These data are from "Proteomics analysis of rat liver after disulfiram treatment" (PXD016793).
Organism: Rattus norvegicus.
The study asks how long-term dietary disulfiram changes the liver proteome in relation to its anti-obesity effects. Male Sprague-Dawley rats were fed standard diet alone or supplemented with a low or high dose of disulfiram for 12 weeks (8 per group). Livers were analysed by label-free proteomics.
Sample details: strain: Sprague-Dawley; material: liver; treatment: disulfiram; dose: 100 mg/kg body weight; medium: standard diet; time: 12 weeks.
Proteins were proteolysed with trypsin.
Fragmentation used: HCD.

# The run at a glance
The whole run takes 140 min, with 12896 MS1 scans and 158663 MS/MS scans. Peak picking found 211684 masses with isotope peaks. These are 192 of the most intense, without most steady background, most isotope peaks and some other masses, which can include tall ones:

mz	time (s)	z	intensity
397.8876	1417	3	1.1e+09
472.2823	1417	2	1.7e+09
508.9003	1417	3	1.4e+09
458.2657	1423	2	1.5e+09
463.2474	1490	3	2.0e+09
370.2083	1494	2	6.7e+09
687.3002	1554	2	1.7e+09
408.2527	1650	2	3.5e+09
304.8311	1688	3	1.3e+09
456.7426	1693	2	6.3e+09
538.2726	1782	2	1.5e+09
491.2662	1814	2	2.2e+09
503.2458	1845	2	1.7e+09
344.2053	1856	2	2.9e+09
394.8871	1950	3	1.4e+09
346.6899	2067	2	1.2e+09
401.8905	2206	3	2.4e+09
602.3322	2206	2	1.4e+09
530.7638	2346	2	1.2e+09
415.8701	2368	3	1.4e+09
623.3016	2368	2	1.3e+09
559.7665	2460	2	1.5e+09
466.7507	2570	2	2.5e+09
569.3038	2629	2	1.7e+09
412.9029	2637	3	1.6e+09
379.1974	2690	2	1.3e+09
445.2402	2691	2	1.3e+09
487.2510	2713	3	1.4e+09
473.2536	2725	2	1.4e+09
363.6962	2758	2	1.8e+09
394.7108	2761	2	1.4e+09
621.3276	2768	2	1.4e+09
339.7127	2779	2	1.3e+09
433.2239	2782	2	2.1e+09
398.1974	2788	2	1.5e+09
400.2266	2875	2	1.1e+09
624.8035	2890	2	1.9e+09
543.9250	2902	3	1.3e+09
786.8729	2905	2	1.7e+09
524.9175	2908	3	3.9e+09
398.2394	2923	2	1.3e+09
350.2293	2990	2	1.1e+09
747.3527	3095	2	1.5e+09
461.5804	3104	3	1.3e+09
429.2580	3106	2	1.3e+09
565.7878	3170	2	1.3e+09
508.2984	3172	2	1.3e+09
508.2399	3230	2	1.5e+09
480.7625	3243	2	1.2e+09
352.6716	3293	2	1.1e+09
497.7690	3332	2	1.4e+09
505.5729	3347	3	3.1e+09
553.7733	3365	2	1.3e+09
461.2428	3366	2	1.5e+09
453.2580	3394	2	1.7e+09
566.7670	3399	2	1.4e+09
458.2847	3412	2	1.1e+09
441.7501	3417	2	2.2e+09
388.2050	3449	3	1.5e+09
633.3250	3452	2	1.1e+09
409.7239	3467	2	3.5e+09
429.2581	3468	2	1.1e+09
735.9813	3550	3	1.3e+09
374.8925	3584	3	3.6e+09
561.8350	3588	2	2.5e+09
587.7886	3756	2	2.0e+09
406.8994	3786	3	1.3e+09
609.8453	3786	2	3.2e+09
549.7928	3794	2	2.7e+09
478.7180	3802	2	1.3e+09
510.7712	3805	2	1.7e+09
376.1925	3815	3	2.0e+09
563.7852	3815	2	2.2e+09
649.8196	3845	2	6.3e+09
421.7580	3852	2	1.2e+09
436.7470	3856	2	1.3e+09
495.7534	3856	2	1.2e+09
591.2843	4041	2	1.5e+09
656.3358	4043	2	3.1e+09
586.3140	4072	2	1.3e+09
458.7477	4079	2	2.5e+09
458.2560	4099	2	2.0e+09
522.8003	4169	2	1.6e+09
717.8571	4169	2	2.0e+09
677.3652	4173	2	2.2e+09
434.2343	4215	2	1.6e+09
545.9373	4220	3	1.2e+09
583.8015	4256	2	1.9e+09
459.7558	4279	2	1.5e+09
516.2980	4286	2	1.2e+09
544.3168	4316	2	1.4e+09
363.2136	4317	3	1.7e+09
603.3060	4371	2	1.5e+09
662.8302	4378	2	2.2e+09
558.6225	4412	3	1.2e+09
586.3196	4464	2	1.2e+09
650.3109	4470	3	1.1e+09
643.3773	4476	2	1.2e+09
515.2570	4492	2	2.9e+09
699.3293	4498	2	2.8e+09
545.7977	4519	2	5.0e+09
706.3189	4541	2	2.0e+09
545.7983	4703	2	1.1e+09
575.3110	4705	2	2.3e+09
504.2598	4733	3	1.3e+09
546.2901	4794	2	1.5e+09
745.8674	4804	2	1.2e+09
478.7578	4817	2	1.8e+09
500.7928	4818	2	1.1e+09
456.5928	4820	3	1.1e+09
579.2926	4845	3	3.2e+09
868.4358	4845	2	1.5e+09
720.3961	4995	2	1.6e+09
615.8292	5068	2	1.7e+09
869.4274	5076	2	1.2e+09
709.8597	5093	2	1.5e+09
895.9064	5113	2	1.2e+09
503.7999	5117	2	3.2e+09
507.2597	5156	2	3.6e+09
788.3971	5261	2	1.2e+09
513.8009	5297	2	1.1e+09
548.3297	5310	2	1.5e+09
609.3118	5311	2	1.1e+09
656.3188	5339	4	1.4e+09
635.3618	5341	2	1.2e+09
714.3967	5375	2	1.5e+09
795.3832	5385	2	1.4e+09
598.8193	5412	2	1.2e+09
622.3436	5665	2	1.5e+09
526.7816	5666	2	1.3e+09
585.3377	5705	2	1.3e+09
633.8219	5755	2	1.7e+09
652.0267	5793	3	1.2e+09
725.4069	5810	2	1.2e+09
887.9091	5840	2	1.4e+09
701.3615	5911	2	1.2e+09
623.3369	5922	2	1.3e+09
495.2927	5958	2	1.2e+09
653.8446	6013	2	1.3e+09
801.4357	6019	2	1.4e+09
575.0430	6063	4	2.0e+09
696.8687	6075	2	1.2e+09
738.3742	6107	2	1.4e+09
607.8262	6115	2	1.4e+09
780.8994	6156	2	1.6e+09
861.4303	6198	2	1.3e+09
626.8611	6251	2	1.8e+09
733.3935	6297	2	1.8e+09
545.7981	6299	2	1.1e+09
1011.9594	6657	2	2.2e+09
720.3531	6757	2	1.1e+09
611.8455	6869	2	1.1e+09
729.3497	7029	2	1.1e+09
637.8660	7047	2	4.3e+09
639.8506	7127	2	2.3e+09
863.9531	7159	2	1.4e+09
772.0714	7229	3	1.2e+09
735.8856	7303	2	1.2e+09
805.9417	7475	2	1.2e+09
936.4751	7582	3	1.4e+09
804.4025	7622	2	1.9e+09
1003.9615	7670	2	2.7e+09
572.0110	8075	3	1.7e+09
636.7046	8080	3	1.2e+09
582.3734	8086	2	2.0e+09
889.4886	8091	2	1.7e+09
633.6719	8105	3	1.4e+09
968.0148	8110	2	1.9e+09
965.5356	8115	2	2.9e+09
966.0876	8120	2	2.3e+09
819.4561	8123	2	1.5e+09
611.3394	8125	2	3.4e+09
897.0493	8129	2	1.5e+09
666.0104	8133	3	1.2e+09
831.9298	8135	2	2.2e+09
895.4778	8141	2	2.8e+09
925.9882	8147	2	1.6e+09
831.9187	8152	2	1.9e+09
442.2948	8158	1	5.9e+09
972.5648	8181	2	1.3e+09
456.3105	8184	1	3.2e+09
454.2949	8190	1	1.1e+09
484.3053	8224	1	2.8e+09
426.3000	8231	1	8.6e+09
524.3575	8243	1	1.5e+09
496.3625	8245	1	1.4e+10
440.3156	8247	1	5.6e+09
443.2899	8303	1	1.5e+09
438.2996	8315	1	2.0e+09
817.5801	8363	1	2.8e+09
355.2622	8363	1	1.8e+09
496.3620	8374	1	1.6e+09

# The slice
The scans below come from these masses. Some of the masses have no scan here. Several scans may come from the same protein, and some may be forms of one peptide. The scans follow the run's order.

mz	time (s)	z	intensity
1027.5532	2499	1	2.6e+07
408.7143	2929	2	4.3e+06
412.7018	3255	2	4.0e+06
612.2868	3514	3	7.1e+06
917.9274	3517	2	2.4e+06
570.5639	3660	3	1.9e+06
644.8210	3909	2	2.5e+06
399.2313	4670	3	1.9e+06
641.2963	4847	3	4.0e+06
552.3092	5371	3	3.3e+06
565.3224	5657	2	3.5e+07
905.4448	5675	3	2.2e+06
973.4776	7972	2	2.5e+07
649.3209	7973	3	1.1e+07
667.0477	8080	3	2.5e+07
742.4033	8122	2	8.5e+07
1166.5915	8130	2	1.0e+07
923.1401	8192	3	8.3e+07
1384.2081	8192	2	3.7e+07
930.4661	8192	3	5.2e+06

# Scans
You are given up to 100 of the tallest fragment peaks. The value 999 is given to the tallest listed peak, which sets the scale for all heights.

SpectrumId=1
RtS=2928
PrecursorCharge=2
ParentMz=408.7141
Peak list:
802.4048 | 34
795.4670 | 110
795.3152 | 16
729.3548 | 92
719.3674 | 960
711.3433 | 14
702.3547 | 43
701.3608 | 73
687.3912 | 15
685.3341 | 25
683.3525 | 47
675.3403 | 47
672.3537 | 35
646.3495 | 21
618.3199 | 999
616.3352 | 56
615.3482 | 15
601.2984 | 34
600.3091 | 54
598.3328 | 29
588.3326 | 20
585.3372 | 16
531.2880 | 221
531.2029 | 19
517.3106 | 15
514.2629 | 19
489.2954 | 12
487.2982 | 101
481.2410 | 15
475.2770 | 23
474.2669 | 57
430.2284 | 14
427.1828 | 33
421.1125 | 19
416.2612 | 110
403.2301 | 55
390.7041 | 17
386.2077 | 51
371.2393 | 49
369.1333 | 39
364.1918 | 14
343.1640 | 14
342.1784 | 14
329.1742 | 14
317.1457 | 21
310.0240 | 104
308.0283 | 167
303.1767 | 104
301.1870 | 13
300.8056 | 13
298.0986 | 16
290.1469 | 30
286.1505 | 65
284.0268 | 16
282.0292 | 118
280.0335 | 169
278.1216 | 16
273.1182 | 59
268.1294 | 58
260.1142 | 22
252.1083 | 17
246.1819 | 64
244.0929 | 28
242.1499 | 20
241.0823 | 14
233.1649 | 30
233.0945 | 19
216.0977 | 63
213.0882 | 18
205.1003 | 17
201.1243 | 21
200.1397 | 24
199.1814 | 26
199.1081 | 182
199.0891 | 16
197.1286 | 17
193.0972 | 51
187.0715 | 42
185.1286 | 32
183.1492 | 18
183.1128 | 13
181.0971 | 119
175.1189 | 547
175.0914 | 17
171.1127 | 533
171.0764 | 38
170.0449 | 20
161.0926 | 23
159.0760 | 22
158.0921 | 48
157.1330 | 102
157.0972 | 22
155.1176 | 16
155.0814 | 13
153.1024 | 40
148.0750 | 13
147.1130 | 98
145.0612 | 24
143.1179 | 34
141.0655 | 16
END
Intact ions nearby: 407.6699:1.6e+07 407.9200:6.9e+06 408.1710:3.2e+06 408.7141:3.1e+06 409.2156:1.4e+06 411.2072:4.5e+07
Likeliest peptide: PTSGALDR
Confidence: firm
Annotation: 175.12 = y_1, 290.15 = y_2, 403.23 = y_3, 474.27 = y_4, 531.29 = y_5, 618.32 = y_6, 719.37 = y_7, 199.11 = b_2, 343.16 = b_4, 158.09 = y_1-NH3, 273.12 = y_2-NH3, 386.21 = y_3-NH3, 514.26 = y_5-NH3, 600.31 = y_6-H2O, 601.30 = y_6-NH3, 701.36 = y_7-H2O, 181.10 = b_2-H2O, 268.13 = b_3-H2O, 171.11 = a_2, 145.06 = int(SG), 157.13 = int(AL-CO), 185.13 = int(AL), 216.10 = int(SGA), 242.15 = int(GAL), 317.15 = int(TSGA)

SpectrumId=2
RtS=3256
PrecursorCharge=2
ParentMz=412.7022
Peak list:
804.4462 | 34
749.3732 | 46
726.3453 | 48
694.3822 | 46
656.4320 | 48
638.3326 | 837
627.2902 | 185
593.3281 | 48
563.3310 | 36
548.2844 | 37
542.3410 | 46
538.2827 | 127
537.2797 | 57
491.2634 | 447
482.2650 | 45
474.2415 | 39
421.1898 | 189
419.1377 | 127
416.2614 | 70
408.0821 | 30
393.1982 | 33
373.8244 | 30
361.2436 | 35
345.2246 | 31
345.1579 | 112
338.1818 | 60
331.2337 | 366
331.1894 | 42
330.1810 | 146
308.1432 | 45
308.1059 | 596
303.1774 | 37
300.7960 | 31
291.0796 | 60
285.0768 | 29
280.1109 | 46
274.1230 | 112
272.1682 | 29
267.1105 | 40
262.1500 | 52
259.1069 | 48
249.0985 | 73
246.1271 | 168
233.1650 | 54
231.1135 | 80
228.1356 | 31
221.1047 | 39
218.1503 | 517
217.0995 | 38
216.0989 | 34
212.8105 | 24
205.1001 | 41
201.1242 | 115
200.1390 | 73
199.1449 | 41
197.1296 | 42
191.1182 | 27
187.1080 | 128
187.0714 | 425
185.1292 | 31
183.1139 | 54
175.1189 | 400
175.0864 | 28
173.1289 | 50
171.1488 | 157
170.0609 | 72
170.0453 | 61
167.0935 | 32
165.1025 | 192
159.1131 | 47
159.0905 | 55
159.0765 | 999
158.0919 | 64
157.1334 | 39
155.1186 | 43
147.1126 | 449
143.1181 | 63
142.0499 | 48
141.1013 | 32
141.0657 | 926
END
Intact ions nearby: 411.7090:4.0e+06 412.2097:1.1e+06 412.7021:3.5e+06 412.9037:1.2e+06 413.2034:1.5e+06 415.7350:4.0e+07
Likeliest peptide: GEFC[Carbamidomethyl]IAK
Confidence: good
Annotation: 147.11 = y_1, 218.15 = y_2, 331.23 = y_3, 491.26 = y_4, 638.33 = y_5, 187.07 = b_2, 200.14 = y_2-H2O, 201.12 = y_2-NH3, 474.24 = y_4-NH3, 159.08 = a_2, 157.13 = int(IA-CO), 185.13 = int(IA), 246.13 = int(C[Carbamidomethyl]I-CO), 274.12 = int(C[Carbamidomethyl]I), 280.11 = int(FC[Carbamidomethyl]-CO), 308.11 = int(FC[Carbamidomethyl]), 345.16 = int(C[Carbamidomethyl]IA), 421.19 = int(FC[Carbamidomethyl]I)

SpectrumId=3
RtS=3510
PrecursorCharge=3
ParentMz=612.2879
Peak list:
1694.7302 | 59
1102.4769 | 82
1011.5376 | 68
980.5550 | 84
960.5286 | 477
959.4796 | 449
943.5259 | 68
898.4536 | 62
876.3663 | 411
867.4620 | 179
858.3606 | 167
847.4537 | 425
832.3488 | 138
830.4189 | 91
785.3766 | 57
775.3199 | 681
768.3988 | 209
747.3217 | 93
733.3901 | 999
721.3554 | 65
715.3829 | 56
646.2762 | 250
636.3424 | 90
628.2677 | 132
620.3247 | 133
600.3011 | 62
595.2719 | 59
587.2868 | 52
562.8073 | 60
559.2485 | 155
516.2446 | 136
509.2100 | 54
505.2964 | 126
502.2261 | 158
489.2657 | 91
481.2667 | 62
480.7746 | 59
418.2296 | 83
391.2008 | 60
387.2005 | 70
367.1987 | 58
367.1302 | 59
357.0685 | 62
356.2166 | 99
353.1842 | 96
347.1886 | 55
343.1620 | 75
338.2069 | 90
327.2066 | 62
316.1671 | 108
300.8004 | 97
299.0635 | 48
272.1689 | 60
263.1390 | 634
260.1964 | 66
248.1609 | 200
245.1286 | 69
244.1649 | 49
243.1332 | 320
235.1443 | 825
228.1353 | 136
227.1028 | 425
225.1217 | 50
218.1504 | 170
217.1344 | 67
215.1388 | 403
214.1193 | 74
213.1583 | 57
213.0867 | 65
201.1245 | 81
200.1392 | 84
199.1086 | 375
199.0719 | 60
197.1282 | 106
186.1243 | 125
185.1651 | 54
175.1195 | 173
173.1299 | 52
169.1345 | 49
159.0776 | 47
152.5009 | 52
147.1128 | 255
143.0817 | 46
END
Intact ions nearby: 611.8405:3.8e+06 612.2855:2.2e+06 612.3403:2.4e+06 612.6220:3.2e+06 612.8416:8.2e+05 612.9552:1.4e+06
Likeliest peptide: RETDGSETPEPFAAEAK
Confidence: firm
Annotation: 147.11 = y_1, 218.15 = y_2, 347.19 = y_3, 418.23 = y_4, 489.27 = y_5, 636.34 = y_6, 733.39 = y_7, 367.20 = y_7²⁺, 959.48 = y_9, 387.20 = b_3, 502.23 = b_4, 559.25 = b_5, 646.28 = b_6, 775.32 = b_7, 876.37 = b_8, 1102.48 = b_10, 200.14 = y_2-H2O, 201.12 = y_2-NH3, 715.38 = y_7-H2O, 628.27 = b_6-H2O, 858.36 = b_8-H2O, 747.32 = a_7, 316.17 = int(PFA), 343.16 = int(AAEA), 516.24 = int(PFAAE), 587.29 = int(PFAAEA)

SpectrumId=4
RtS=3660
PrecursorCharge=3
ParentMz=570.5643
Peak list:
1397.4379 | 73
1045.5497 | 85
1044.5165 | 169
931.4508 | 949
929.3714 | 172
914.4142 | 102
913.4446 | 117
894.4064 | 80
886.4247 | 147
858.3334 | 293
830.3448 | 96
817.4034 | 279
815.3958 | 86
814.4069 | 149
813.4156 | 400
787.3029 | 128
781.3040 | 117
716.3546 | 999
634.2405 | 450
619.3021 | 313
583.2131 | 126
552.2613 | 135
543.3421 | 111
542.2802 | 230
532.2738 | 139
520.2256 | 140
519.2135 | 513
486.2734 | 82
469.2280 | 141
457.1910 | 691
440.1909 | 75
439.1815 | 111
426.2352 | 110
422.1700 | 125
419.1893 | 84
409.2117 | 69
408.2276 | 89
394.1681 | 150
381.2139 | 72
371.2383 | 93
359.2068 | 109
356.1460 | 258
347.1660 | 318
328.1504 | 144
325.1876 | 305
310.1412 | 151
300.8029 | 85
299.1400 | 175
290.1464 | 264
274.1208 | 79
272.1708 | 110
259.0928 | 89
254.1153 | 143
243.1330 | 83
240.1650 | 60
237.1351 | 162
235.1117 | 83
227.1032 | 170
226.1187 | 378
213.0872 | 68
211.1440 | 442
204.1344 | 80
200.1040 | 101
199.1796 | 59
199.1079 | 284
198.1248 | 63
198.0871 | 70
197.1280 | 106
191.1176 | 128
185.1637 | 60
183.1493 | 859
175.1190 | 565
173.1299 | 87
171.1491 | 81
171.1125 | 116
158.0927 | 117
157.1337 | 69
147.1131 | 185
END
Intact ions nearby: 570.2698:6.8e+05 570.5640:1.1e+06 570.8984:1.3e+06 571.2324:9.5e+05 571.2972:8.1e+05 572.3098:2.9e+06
Likeliest peptide: SGEH[Carbamidomethyl]DFGAAFDGDGDR
Confidence: tentative
Alternative assignments: [Carbamidomethyl]-SGEHDFGAAFDGDGDR (speculative)
The doubt is over which residue is modified.
Annotation (first sequence): 175.12 = y_1, 290.15 = y_2, 347.17 = y_3, 519.21 = y_5, 634.24 = y_6, 781.30 = y_7, 583.21 = b_5, 787.30 = b_7, 858.33 = b_8, 929.37 = b_9, 158.09 = y_1-NH3, 830.34 = a_8, 200.10 = int(GAA)

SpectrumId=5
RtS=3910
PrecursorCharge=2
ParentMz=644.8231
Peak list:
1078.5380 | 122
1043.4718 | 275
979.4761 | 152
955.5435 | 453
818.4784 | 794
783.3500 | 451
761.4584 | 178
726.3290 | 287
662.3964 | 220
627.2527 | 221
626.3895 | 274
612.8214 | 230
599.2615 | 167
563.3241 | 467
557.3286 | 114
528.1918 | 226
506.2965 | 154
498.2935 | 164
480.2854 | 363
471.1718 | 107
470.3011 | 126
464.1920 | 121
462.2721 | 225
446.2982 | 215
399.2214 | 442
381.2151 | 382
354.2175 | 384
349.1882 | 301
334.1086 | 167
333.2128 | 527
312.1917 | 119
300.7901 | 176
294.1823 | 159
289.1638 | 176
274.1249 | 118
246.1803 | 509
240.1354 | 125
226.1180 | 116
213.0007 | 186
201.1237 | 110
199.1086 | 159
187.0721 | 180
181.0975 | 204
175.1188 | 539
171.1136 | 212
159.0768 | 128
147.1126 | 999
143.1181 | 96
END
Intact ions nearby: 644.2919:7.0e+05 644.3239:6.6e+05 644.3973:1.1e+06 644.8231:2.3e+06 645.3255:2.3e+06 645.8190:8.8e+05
Likeliest peptide: DAM[Oxidation]HGVVGPYVK
Confidence: firm
Annotation: 147.11 = y_1, 246.18 = y_2, 506.30 = y_4, 563.32 = y_5, 662.40 = y_6, 761.46 = y_7, 818.48 = y_8, 955.54 = y_9, 187.07 = b_2, 334.11 = b_3, 471.17 = b_4, 528.19 = b_5, 627.25 = b_6, 726.33 = b_7, 783.35 = b_8, 1043.47 = b_10, 464.19 = b_5-CH4SO, 1078.54 = b_11-CH4SO, 159.08 = a_2, 599.26 = a_6, 612.82 = p-CH4SO²⁺

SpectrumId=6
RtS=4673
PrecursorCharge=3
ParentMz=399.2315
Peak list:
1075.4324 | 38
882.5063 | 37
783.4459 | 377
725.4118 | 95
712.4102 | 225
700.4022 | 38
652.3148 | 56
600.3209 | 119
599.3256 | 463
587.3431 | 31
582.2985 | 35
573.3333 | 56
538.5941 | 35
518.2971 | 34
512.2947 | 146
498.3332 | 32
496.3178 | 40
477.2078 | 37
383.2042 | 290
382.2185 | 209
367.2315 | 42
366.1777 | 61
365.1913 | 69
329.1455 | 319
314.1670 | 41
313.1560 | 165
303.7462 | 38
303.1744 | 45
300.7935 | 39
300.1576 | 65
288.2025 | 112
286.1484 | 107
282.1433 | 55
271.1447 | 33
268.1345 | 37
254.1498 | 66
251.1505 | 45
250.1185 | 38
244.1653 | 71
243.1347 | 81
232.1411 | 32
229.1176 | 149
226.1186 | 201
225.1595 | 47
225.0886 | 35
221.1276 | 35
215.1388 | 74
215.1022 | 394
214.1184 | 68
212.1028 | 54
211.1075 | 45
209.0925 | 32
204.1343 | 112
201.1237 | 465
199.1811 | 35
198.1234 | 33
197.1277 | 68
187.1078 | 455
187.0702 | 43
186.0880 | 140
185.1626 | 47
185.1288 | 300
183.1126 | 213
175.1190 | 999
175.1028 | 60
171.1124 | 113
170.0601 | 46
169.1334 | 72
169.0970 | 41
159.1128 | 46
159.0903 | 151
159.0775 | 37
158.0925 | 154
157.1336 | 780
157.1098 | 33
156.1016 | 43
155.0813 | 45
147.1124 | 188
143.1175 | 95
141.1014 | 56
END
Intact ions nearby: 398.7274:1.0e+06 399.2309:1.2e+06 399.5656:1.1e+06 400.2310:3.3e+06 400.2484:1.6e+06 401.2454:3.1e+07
Likeliest peptide: ALEVALSSHLR
Confidence: firm
Annotation: 175.12 = y_1, 288.20 = y_2, 512.29 = y_4, 599.33 = y_5, 712.41 = y_6, 783.45 = y_7, 185.13 = b_2, 314.17 = b_3, 157.11 = y_1-H2O, 158.09 = y_1-NH3, 582.30 = y_5-NH3, 157.13 = a_2, 282.14 = int(EVA-H2O), 300.16 = int(EVA)

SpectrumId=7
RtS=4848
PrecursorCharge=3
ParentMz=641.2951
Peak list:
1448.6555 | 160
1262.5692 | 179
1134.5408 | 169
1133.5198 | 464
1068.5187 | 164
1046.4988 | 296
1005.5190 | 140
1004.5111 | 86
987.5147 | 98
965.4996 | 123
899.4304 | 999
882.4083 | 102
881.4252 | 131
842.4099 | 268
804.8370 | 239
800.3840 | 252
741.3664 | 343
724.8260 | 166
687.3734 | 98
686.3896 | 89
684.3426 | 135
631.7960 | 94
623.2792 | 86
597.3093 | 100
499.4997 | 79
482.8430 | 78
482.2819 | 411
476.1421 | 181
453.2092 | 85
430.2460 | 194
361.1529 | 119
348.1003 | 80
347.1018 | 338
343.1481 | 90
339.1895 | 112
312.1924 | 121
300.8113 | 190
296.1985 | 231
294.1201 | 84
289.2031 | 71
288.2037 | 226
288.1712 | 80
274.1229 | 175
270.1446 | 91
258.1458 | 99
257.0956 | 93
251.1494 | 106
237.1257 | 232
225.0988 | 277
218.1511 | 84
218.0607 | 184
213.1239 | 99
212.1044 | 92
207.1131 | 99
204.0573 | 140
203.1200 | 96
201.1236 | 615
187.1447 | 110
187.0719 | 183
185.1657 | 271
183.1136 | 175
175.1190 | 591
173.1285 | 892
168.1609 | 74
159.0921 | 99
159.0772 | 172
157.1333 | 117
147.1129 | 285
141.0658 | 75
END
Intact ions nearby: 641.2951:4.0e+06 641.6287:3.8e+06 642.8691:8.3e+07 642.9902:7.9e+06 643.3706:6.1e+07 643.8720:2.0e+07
Likeliest peptide: LSLC[Carbamidomethyl]GEESFGTGSDH[Carbamidomethyl]IR
Confidence: good
Annotation: 175.12 = y_1, 288.20 = y_2, 482.28 = y_3, 597.31 = y_4, 684.34 = y_5, 741.37 = y_6, 842.41 = y_7, 899.43 = y_8, 1046.50 = y_9, 1133.52 = y_10, 1262.57 = y_11, 631.80 = y_11²⁺, 1448.66 = y_13, 724.83 = y_13²⁺, 804.84 = y_14²⁺, 201.12 = b_2, 881.43 = y_8-H2O, 882.41 = y_8-NH3, 623.28 = y_11-NH3²⁺, 183.11 = b_2-H2O, 296.20 = b_3-H2O, 173.13 = a_2, 141.07 = int(GT-H2O), 159.08 = int(GT), 187.07 = int(GE), 218.06 = int(C[Carbamidomethyl]G), 274.12 = int(LC[Carbamidomethyl]), 347.10 = int(C[Carbamidomethyl]GE), 361.15 = int(SLC[Carbamidomethyl]), 476.14 = int(C[Carbamidomethyl]GEE)

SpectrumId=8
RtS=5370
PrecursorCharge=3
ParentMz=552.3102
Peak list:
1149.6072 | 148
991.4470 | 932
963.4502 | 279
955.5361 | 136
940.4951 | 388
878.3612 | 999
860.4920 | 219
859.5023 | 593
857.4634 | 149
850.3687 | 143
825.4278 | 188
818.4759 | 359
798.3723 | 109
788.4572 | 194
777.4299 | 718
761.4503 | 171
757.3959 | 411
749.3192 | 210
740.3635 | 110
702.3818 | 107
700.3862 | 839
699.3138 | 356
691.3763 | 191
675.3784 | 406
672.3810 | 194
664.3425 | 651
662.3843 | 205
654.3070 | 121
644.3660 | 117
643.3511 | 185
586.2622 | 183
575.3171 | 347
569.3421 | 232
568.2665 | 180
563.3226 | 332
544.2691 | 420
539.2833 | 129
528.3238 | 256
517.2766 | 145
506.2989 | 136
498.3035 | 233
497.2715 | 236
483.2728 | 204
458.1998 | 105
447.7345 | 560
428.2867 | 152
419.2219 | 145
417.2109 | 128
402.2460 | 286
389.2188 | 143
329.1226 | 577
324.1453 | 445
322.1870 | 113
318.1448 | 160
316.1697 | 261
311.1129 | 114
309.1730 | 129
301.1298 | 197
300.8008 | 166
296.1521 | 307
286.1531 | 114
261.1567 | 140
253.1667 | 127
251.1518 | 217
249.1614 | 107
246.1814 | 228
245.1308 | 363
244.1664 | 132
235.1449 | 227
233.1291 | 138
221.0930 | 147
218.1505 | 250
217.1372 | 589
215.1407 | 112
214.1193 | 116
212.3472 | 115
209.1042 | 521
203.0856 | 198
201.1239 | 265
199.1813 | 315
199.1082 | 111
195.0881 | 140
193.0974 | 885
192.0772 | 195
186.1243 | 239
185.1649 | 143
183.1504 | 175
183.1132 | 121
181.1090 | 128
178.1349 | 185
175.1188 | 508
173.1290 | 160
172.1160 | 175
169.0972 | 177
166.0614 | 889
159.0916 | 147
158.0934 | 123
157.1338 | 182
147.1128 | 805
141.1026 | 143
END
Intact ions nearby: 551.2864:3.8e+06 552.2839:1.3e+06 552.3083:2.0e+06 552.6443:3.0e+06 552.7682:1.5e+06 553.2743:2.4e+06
Compared with scan 5, the neutral mass is about 366.28 Da heavier. Recurring here: scan 5's y_1, y_2, y_4, y_5, y_6, y_7, y_8 and y_9. Shifted by that mass: scan 5's b_3 to 700.39 (b_6 here), b_8 to 1149.61 (b_11 here).
Likeliest peptide: IRIDAMHGVVGPYVK
Confidence: firm
Annotation: 147.11 = y_1, 246.18 = y_2, 506.30 = y_4, 563.32 = y_5, 662.38 = y_6, 761.45 = y_7, 818.48 = y_8, 955.54 = y_9, 498.30 = b_4, 569.34 = b_5, 700.39 = b_6, 419.22 = b_7²⁺, 447.73 = b_8²⁺, 497.27 = b_9²⁺, 1149.61 = b_11, 575.32 = b_11²⁺, 253.17 = b_2-NH3
Another precursor seems to contribute: HWPFMVVNDAGRPK (3+), giving 244.17 = y_2, 324.15 = b_2, 528.32 = y_5, 568.27 = b_4, 643.35 = y_6, 757.40 = y_7, 798.37 = b_6

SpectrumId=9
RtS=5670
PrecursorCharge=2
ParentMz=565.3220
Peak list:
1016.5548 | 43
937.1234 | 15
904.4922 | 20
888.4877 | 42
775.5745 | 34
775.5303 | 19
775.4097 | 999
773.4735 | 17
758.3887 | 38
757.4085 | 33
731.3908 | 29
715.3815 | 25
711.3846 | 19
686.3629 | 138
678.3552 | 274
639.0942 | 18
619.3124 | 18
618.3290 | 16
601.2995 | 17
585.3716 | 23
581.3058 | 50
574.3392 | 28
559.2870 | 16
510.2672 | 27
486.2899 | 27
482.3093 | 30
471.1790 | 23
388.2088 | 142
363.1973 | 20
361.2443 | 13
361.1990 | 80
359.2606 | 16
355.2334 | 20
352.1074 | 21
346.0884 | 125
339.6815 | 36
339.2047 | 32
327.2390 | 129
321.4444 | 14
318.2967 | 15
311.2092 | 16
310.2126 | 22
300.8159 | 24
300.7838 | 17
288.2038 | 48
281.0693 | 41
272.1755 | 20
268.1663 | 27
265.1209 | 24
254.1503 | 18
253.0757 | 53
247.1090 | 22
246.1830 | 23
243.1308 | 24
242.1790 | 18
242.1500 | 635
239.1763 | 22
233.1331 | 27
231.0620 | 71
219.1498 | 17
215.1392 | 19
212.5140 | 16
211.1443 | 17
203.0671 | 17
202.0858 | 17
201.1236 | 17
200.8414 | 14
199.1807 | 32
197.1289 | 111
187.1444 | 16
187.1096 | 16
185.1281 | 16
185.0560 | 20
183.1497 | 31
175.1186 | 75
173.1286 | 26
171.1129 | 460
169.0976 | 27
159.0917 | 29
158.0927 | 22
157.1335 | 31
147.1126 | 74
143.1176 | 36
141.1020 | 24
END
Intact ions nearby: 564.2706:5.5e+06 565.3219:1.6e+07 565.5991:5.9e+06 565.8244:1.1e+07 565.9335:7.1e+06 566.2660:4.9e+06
Likeliest peptide: LGALPPAFSTR
Confidence: firm
Annotation: 175.12 = y_1, 363.20 = y_3, 510.27 = y_4, 581.31 = y_5, 678.36 = y_6, 339.68 = y_6²⁺, 775.41 = y_7, 388.21 = y_7²⁺, 888.49 = y_8, 1016.55 = y_10, 171.11 = b_2, 242.15 = b_3, 355.23 = b_4, 158.09 = y_1-NH3, 757.41 = y_7-H2O, 758.39 = y_7-NH3, 143.12 = a_2, 327.24 = a_4, 141.10 = int(PA-CO), 157.13 = int(AL-CO), 169.10 = int(PA), 183.15 = int(LP-CO), 185.13 = int(AL), 211.14 = int(LP), 339.20 = int(GALP), 601.30 = int(PPAFST)

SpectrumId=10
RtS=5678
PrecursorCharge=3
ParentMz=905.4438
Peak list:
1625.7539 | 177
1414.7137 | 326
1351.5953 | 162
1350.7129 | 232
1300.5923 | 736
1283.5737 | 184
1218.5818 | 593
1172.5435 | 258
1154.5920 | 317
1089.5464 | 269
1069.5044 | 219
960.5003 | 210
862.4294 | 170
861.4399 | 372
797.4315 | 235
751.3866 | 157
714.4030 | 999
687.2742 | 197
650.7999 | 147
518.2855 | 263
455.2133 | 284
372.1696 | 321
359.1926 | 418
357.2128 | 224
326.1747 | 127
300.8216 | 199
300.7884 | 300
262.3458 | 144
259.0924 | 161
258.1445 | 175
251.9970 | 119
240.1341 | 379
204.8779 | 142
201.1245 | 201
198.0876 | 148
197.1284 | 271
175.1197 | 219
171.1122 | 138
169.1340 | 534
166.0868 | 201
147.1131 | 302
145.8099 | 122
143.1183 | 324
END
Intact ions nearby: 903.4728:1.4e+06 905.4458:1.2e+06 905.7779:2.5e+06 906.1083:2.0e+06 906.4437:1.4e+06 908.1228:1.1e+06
Likeliest peptide: EKVWAHYEEQPVEEVM[Oxidation]PVLEEK
Confidence: firm
Annotation: 147.11 = y_1, 518.29 = y_4, 714.40 = y_6, 861.44 = y_7, 960.50 = y_8, 1089.55 = y_9, 1218.58 = y_10, 1414.71 = y_12, 862.43 = y_21³⁺, 258.14 = b_2, 357.21 = b_3, 751.39 = b_6, 1172.54 = b_9, 1300.59 = b_10, 650.80 = b_10²⁺, 1625.75 = b_13, 1154.59 = y_10-CH4SO, 1350.71 = y_12-CH4SO, 240.13 = b_2-H2O, 1283.57 = b_10-NH3, 169.13 = int(PV-CO), 197.13 = int(PV), 259.09 = int(EE), 455.21 = int(PVEE)

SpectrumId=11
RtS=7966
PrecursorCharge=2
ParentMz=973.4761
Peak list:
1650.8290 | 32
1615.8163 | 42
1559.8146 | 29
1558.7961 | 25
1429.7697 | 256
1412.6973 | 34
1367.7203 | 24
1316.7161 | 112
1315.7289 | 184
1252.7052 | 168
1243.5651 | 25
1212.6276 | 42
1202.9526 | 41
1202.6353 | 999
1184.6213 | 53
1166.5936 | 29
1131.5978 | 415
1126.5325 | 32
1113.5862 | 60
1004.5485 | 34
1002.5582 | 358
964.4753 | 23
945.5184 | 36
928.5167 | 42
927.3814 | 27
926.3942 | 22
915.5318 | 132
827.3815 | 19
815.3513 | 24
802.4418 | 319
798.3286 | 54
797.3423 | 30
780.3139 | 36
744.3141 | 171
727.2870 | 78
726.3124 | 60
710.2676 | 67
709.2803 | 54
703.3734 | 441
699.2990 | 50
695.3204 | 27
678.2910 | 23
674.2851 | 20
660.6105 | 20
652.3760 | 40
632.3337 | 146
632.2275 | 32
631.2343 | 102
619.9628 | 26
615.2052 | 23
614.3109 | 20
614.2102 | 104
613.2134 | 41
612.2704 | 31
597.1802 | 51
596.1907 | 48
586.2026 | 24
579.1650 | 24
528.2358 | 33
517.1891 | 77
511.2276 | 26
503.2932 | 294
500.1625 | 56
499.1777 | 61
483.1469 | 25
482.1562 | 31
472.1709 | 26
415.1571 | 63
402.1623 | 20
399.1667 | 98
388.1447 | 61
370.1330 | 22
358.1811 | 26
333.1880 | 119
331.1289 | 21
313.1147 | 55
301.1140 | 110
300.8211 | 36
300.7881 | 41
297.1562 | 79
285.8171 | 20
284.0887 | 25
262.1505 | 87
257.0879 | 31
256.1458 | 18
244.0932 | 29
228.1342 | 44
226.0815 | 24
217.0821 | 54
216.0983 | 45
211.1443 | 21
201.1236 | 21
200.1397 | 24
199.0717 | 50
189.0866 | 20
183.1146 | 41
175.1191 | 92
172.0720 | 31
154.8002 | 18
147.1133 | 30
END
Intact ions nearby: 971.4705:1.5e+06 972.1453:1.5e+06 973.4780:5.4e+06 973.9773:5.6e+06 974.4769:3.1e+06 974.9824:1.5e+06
Likeliest peptide: DTNGENIAESLVAEGLASR
Confidence: firm
Annotation: 175.12 = y_1, 262.15 = y_2, 333.19 = y_3, 503.29 = y_5, 632.33 = y_6, 703.37 = y_7, 802.44 = y_8, 915.53 = y_9, 1002.56 = y_10, 1131.60 = y_11, 1202.64 = y_12, 1315.73 = y_13, 1429.77 = y_14, 1558.80 = y_15, 1615.82 = y_16, 217.08 = b_2, 331.13 = b_3, 388.14 = b_4, 517.19 = b_5, 631.23 = b_6, 744.31 = b_7, 815.35 = b_8, 1243.57 = b_12, 1113.59 = y_11-H2O, 1184.62 = y_12-H2O, 199.07 = b_2-H2O, 313.11 = b_3-H2O, 370.13 = b_4-H2O, 499.18 = b_5-H2O, 500.16 = b_5-NH3, 613.21 = b_6-H2O, 614.21 = b_6-NH3, 726.31 = b_7-H2O, 727.29 = b_7-NH3, 797.34 = b_8-H2O, 798.33 = b_8-NH3, 926.39 = b_9-H2O, 927.38 = b_9-NH3, 189.09 = a_2, 964.48 = p-H2O²⁺, 172.07 = int(NG), 183.11 = int(SL-H2O), 200.14 = int(NI-CO), 201.12 = int(SL), 216.10 = int(TN), 226.08 = int(EN-H2O), 228.13 = int(NI), 244.09 = int(EN), 301.11 = int(NGE), 402.16 = int(TNGE), 415.16 = int(NGEN)

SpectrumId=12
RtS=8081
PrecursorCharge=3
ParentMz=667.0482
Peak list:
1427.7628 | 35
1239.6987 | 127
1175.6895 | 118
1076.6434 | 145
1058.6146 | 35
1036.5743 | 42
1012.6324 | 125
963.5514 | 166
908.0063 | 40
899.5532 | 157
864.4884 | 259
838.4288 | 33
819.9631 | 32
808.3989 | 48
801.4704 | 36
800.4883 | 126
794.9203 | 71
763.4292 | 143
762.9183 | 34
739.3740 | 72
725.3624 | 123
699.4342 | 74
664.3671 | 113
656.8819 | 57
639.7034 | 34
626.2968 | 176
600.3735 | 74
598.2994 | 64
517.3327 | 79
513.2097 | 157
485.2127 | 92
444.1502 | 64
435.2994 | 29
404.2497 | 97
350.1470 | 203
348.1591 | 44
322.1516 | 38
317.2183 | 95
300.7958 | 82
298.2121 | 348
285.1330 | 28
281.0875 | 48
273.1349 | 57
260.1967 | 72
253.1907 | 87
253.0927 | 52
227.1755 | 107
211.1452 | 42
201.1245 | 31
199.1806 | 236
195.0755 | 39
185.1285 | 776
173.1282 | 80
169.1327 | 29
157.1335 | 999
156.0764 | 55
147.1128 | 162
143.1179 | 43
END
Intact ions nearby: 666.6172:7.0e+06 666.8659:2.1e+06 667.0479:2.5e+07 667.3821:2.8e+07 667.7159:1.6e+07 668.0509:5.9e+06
Likeliest peptide: ALLLPDHYLVTVM[Oxidation]LSGIK
Confidence: firm
Annotation: 147.11 = y_1, 260.20 = y_2, 317.22 = y_3, 404.25 = y_4, 517.33 = y_5, 664.37 = y_6, 763.43 = y_7, 864.49 = y_8, 963.55 = y_9, 1076.64 = y_10, 1239.70 = y_11, 794.92 = y_14²⁺, 908.01 = y_16²⁺, 185.13 = b_2, 298.21 = b_3, 1036.57 = b_9, 600.37 = y_6-CH4SO, 699.43 = y_7-CH4SO, 800.49 = y_8-CH4SO, 899.55 = y_9-CH4SO, 1012.63 = y_10-CH4SO, 1058.61 = y_10-H2O, 762.92 = y_14-CH4SO²⁺, 157.13 = a_2, 173.13 = int(VT-CO), 199.18 = int(LL-CO), 201.12 = int(VT), 211.15 = int(LP), 227.18 = int(LL), 253.09 = int(DH), 348.16 = int(TVM[Oxidation]), 350.15 = int(PDH), 513.21 = int(PDHY), 626.30 = int(PDHYL), 725.36 = int(PDHYLV)

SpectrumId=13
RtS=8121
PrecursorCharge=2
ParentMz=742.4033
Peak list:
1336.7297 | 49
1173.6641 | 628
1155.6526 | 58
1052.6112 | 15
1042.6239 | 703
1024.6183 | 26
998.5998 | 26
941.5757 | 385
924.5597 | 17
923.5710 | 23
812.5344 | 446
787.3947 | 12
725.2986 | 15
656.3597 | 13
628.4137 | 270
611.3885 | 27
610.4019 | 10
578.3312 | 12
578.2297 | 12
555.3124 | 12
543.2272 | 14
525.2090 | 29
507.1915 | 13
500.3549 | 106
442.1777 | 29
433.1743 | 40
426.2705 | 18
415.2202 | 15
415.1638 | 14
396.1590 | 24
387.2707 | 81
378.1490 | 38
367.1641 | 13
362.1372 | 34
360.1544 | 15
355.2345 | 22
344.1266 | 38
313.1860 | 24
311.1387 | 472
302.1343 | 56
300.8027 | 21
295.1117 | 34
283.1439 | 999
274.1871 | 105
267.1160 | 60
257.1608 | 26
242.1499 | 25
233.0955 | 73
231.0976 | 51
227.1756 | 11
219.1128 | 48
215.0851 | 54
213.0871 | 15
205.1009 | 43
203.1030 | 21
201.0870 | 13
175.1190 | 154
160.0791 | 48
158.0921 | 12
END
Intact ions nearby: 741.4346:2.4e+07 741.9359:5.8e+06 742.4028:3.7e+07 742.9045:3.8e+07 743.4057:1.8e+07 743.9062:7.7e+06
Likeliest peptide: FYMTEAIQLIVR
Confidence: firm
Annotation: 175.12 = y_1, 274.19 = y_2, 387.27 = y_3, 500.35 = y_4, 628.41 = y_5, 812.53 = y_7, 941.58 = y_8, 1042.62 = y_9, 1173.66 = y_10, 1336.73 = y_11, 311.14 = b_2, 442.18 = b_3, 543.23 = b_4, 158.09 = y_1-NH3, 257.16 = y_2-NH3, 611.39 = y_5-NH3, 923.57 = y_8-H2O, 1024.62 = y_9-H2O, 1155.65 = y_10-H2O, 578.33 = y_10-H2O²⁺, 725.30 = b_6-H2O, 283.14 = a_2, 201.09 = int(EA), 203.10 = int(TE-CO), 205.10 = int(MT-CO), 213.09 = int(TE-H2O), 215.09 = int(MT-H2O), 227.18 = int(LI), 231.10 = int(TE), 233.10 = int(MT), 242.15 = int(IQ), 267.12 = int(YM-CO), 295.11 = int(YM), 302.13 = int(TEA), 313.19 = int(AIQ), 344.13 = int(MTE-H2O), 355.23 = int(IQL), 362.14 = int(MTE), 378.15 = int(YMT-H2O), 396.16 = int(YMT), 415.22 = int(TEAI), 426.27 = int(AIQL), 433.17 = int(MTEA)

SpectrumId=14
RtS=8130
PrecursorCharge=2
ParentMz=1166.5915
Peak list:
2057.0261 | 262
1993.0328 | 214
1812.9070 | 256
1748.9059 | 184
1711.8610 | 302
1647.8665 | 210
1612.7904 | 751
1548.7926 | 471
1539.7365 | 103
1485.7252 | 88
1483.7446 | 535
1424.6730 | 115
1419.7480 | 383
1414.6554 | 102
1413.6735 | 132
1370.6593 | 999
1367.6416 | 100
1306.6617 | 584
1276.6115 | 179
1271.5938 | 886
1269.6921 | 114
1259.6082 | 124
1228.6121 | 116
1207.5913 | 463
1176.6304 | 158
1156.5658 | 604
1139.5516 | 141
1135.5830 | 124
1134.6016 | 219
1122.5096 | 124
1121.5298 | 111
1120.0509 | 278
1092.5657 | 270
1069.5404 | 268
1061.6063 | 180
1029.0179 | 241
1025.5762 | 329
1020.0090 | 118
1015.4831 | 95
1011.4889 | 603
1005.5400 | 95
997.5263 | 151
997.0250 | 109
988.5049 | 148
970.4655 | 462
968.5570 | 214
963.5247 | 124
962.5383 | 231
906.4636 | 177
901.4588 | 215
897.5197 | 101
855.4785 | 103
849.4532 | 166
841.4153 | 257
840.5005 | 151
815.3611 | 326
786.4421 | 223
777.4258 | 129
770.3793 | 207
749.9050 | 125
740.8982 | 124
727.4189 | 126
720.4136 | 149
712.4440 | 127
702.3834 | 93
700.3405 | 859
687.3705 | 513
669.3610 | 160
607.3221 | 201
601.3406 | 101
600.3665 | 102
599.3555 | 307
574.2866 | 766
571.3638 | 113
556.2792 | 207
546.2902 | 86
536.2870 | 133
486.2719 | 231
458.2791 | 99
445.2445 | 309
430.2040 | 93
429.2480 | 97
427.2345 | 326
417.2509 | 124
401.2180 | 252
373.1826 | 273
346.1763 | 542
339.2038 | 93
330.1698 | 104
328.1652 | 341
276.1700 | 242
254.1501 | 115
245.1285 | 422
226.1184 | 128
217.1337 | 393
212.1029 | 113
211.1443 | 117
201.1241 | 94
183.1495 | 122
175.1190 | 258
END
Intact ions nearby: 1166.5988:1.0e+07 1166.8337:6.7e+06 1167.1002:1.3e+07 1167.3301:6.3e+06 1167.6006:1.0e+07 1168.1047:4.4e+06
Likeliest peptide: FKPFTVEIVDSVEAYATM[Oxidation]LR
Confidence: good
Annotation: 175.12 = y_1, 536.29 = y_4, 607.32 = y_5, 770.38 = y_6, 841.42 = y_7, 970.47 = y_8, 1069.54 = y_9, 1156.57 = y_10, 1271.59 = y_11, 1370.66 = y_12, 1483.74 = y_13, 1612.79 = y_14, 1711.86 = y_15, 1812.91 = y_16, 2057.03 = y_18, 1029.02 = y_18²⁺, 276.17 = b_2, 720.41 = b_6, 849.45 = b_7, 962.54 = b_8, 1061.61 = b_9, 1176.63 = b_10, 777.43 = y_7-CH4SO, 906.46 = y_8-CH4SO, 1005.54 = y_9-CH4SO, 1092.57 = y_10-CH4SO, 1139.55 = y_10-NH3, 1207.59 = y_11-CH4SO, 1306.66 = y_12-CH4SO, 1419.75 = y_13-CH4SO, 1548.79 = y_14-CH4SO, 1647.87 = y_15-CH4SO, 1748.91 = y_16-CH4SO, 1993.03 = y_18-CH4SO, 1020.01 = y_18-H2O²⁺, 1134.60 = p-CH4SO²⁺, 328.17 = int(PFT-H2O), 346.18 = int(PFT), 445.24 = int(PFTV), 574.29 = int(PFTVE), 687.37 = int(PFTVEI)

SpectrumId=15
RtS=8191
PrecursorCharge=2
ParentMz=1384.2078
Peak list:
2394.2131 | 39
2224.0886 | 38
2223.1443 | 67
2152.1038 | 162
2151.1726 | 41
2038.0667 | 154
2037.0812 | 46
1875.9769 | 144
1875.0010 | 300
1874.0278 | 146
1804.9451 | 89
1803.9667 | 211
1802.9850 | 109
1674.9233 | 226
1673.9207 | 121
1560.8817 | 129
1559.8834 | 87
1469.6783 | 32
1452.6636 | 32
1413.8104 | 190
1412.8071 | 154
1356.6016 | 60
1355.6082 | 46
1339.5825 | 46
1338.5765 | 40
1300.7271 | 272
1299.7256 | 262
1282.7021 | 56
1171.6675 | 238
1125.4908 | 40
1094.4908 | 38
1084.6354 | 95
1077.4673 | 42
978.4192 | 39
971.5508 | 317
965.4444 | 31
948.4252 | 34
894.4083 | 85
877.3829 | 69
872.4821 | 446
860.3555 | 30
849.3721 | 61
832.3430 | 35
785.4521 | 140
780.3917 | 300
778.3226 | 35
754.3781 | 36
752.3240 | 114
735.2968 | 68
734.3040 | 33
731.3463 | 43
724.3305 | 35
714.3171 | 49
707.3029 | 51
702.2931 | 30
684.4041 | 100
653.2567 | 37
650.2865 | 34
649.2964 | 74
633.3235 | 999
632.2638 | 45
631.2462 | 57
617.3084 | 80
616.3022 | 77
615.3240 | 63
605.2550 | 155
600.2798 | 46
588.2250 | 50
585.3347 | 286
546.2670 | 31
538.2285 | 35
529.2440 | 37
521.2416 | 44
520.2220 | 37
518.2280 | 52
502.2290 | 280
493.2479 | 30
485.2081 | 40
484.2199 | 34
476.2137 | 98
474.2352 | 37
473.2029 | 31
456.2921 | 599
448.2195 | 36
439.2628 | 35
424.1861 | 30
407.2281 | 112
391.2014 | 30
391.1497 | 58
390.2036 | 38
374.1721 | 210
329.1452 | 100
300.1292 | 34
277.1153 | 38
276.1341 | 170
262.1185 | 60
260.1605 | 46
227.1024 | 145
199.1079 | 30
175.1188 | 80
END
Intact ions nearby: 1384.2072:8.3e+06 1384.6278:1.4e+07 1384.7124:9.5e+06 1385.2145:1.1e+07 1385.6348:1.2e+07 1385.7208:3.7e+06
Likeliest peptide: VFQGNANYAENFIQSIVSTVEPALR
Confidence: firm
Annotation: 175.12 = y_1, 456.29 = y_4, 585.33 = y_5, 684.40 = y_6, 785.45 = y_7, 872.48 = y_8, 971.55 = y_9, 1084.64 = y_10, 1171.67 = y_11, 1299.73 = y_12, 1412.81 = y_13, 1559.88 = y_14, 1673.92 = y_15, 2037.08 = y_18, 546.27 = b_5, 617.31 = b_6, 731.35 = b_7, 894.41 = b_8, 965.44 = b_9, 1094.49 = b_10, 1355.61 = b_12, 439.26 = y_4-NH3, 1282.70 = y_12-NH3, 529.24 = b_5-NH3, 600.28 = b_6-NH3, 714.32 = b_7-NH3, 877.38 = b_8-NH3, 948.43 = b_9-NH3, 1077.47 = b_10-NH3, 1338.58 = b_12-NH3, 300.13 = int(QGN), 1300.73 = y_12 iso1, 1339.58 = b_12-NH3 iso1, 1356.60 = b_12 iso1, 1413.81 = y_13 iso1, 1560.88 = y_14 iso1, 1674.92 = y_15 iso1

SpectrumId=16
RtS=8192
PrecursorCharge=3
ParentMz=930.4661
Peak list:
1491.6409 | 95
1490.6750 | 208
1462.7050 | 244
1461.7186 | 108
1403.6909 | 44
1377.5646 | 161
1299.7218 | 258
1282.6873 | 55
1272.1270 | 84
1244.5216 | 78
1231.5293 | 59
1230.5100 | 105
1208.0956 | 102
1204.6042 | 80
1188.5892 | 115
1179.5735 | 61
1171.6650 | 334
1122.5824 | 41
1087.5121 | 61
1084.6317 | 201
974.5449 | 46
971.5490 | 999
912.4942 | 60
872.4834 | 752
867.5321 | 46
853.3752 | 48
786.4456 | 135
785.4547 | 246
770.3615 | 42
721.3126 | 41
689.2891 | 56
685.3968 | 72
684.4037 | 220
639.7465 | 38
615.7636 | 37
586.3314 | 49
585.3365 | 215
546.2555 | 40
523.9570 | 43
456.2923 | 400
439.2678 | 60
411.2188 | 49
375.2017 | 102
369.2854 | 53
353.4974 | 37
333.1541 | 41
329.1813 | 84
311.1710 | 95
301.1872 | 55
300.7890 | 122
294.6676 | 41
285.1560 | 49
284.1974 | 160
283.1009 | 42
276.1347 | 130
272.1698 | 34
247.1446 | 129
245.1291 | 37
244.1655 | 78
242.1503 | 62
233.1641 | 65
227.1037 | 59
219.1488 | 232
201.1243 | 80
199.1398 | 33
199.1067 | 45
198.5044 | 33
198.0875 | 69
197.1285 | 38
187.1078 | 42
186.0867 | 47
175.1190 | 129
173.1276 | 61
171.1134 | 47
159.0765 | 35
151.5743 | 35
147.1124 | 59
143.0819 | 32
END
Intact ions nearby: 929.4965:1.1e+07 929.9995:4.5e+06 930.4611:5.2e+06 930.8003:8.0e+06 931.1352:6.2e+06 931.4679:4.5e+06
Compared with scan 15, the neutral mass is about 21.98 Da heavier. Recurring here: scan 15's y_5, y_6, y_7, y_8, y_9, y_10, y_11 and y_12. Shifted by that mass: that scan's b_12 to 1377.56.
Likeliest peptide: VFQGNANYAENFIQSIVSTVEPALR plus a sodium ion in place of a proton (+21.982 Da), site not determined
Confidence: good
Annotation: 175.12 = y_1, 456.29 = y_4, 585.34 = y_5, 684.40 = y_6, 785.45 = y_7, 872.48 = y_8, 971.55 = y_9, 1084.63 = y_10, 1171.67 = y_11, 586.33 = y_11²⁺, 1299.72 = y_12, 1179.57 = y_21²⁺, 1208.10 = y_22²⁺, 1272.13 = y_23²⁺, 247.14 = b_2, 375.20 = b_3, 1230.51 = b_11, 1377.56 = b_12, 1490.68 = b_13, 439.27 = y_4-NH3, 1282.69 = y_12-NH3, 219.15 = a_2, 173.13 = int(SI-CO), 186.09 = int(QG), 187.11 = int(VS), 199.11 = int(EP-CO), 201.12 = int(SI), 227.10 = int(EP), 242.15 = int(IQ), 276.13 = int(FQ), 311.17 = int(IQS-H2O), 329.18 = int(IQS), 333.15 = int(FQG)

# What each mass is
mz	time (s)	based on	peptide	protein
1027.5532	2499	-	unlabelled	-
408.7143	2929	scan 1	PTSGALDR	Pgm1
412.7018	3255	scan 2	GEFC[Carbamidomethyl]IAK	Snd1
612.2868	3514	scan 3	RETDGSETPEPFAAEAK	Snd1
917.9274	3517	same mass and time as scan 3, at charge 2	RETDGSETPEPFAAEAK	Snd1
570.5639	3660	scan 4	SGEH[Carbamidomethyl]DFGAAFDGDGDR (only a guess)	Pgm1, if the peptide is right
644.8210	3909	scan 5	DAM[Oxidation]HGVVGPYVK	Pgm1
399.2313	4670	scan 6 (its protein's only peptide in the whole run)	ALEVALSSHLR	Gtpbp3 (rests on one peptide)
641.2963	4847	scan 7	LSLC[Carbamidomethyl]GEESFGTGSDH[Carbamidomethyl]IR	Pgm1
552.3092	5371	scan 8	IRIDAMHGVVGPYVK	Pgm1
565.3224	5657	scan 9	LGALPPAFSTR	Snd1
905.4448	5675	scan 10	EKVWAHYEEQPVEEVM[Oxidation]PVLEEK	Snd1
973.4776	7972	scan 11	DTNGENIAESLVAEGLASR	Snd1
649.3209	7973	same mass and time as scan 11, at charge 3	DTNGENIAESLVAEGLASR	Snd1
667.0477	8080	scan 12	ALLLPDHYLVTVM[Oxidation]LSGIK	Snd1
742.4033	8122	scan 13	FYMTEAIQLIVR	Pgm1
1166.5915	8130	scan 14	FKPFTVEIVDSVEAYATM[Oxidation]LR	Pgm1
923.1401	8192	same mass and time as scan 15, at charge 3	VFQGNANYAENFIQSIVSTVEPALR	Pgm1
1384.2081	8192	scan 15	VFQGNANYAENFIQSIVSTVEPALR	Pgm1
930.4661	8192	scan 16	VFQGNANYAENFIQSIVSTVEPALR plus a sodium ion in place of a proton (+21.982 Da), site not determined	Pgm1

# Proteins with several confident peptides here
- Scans 1, 5, 7, 8, 13, 14, 15 and 16: 7 peptides of Phosphoglucomutase-1 (Pgm1, P38652). These scans cover residues 28-52, 65-76, 181-200, 220-234, 336-343 and 371-387 of its 562 residues. Scan 4 may belong here too.
- Scans 2, 3, 9, 10, 11 and 12: 6 peptides of Staphylococcal nuclease domain-containing protein 1 (Snd1, Q66X93). These scans cover residues 116-134, 209-226, 232-248, 654-675, 732-738 and 776-786 of its 909 residues.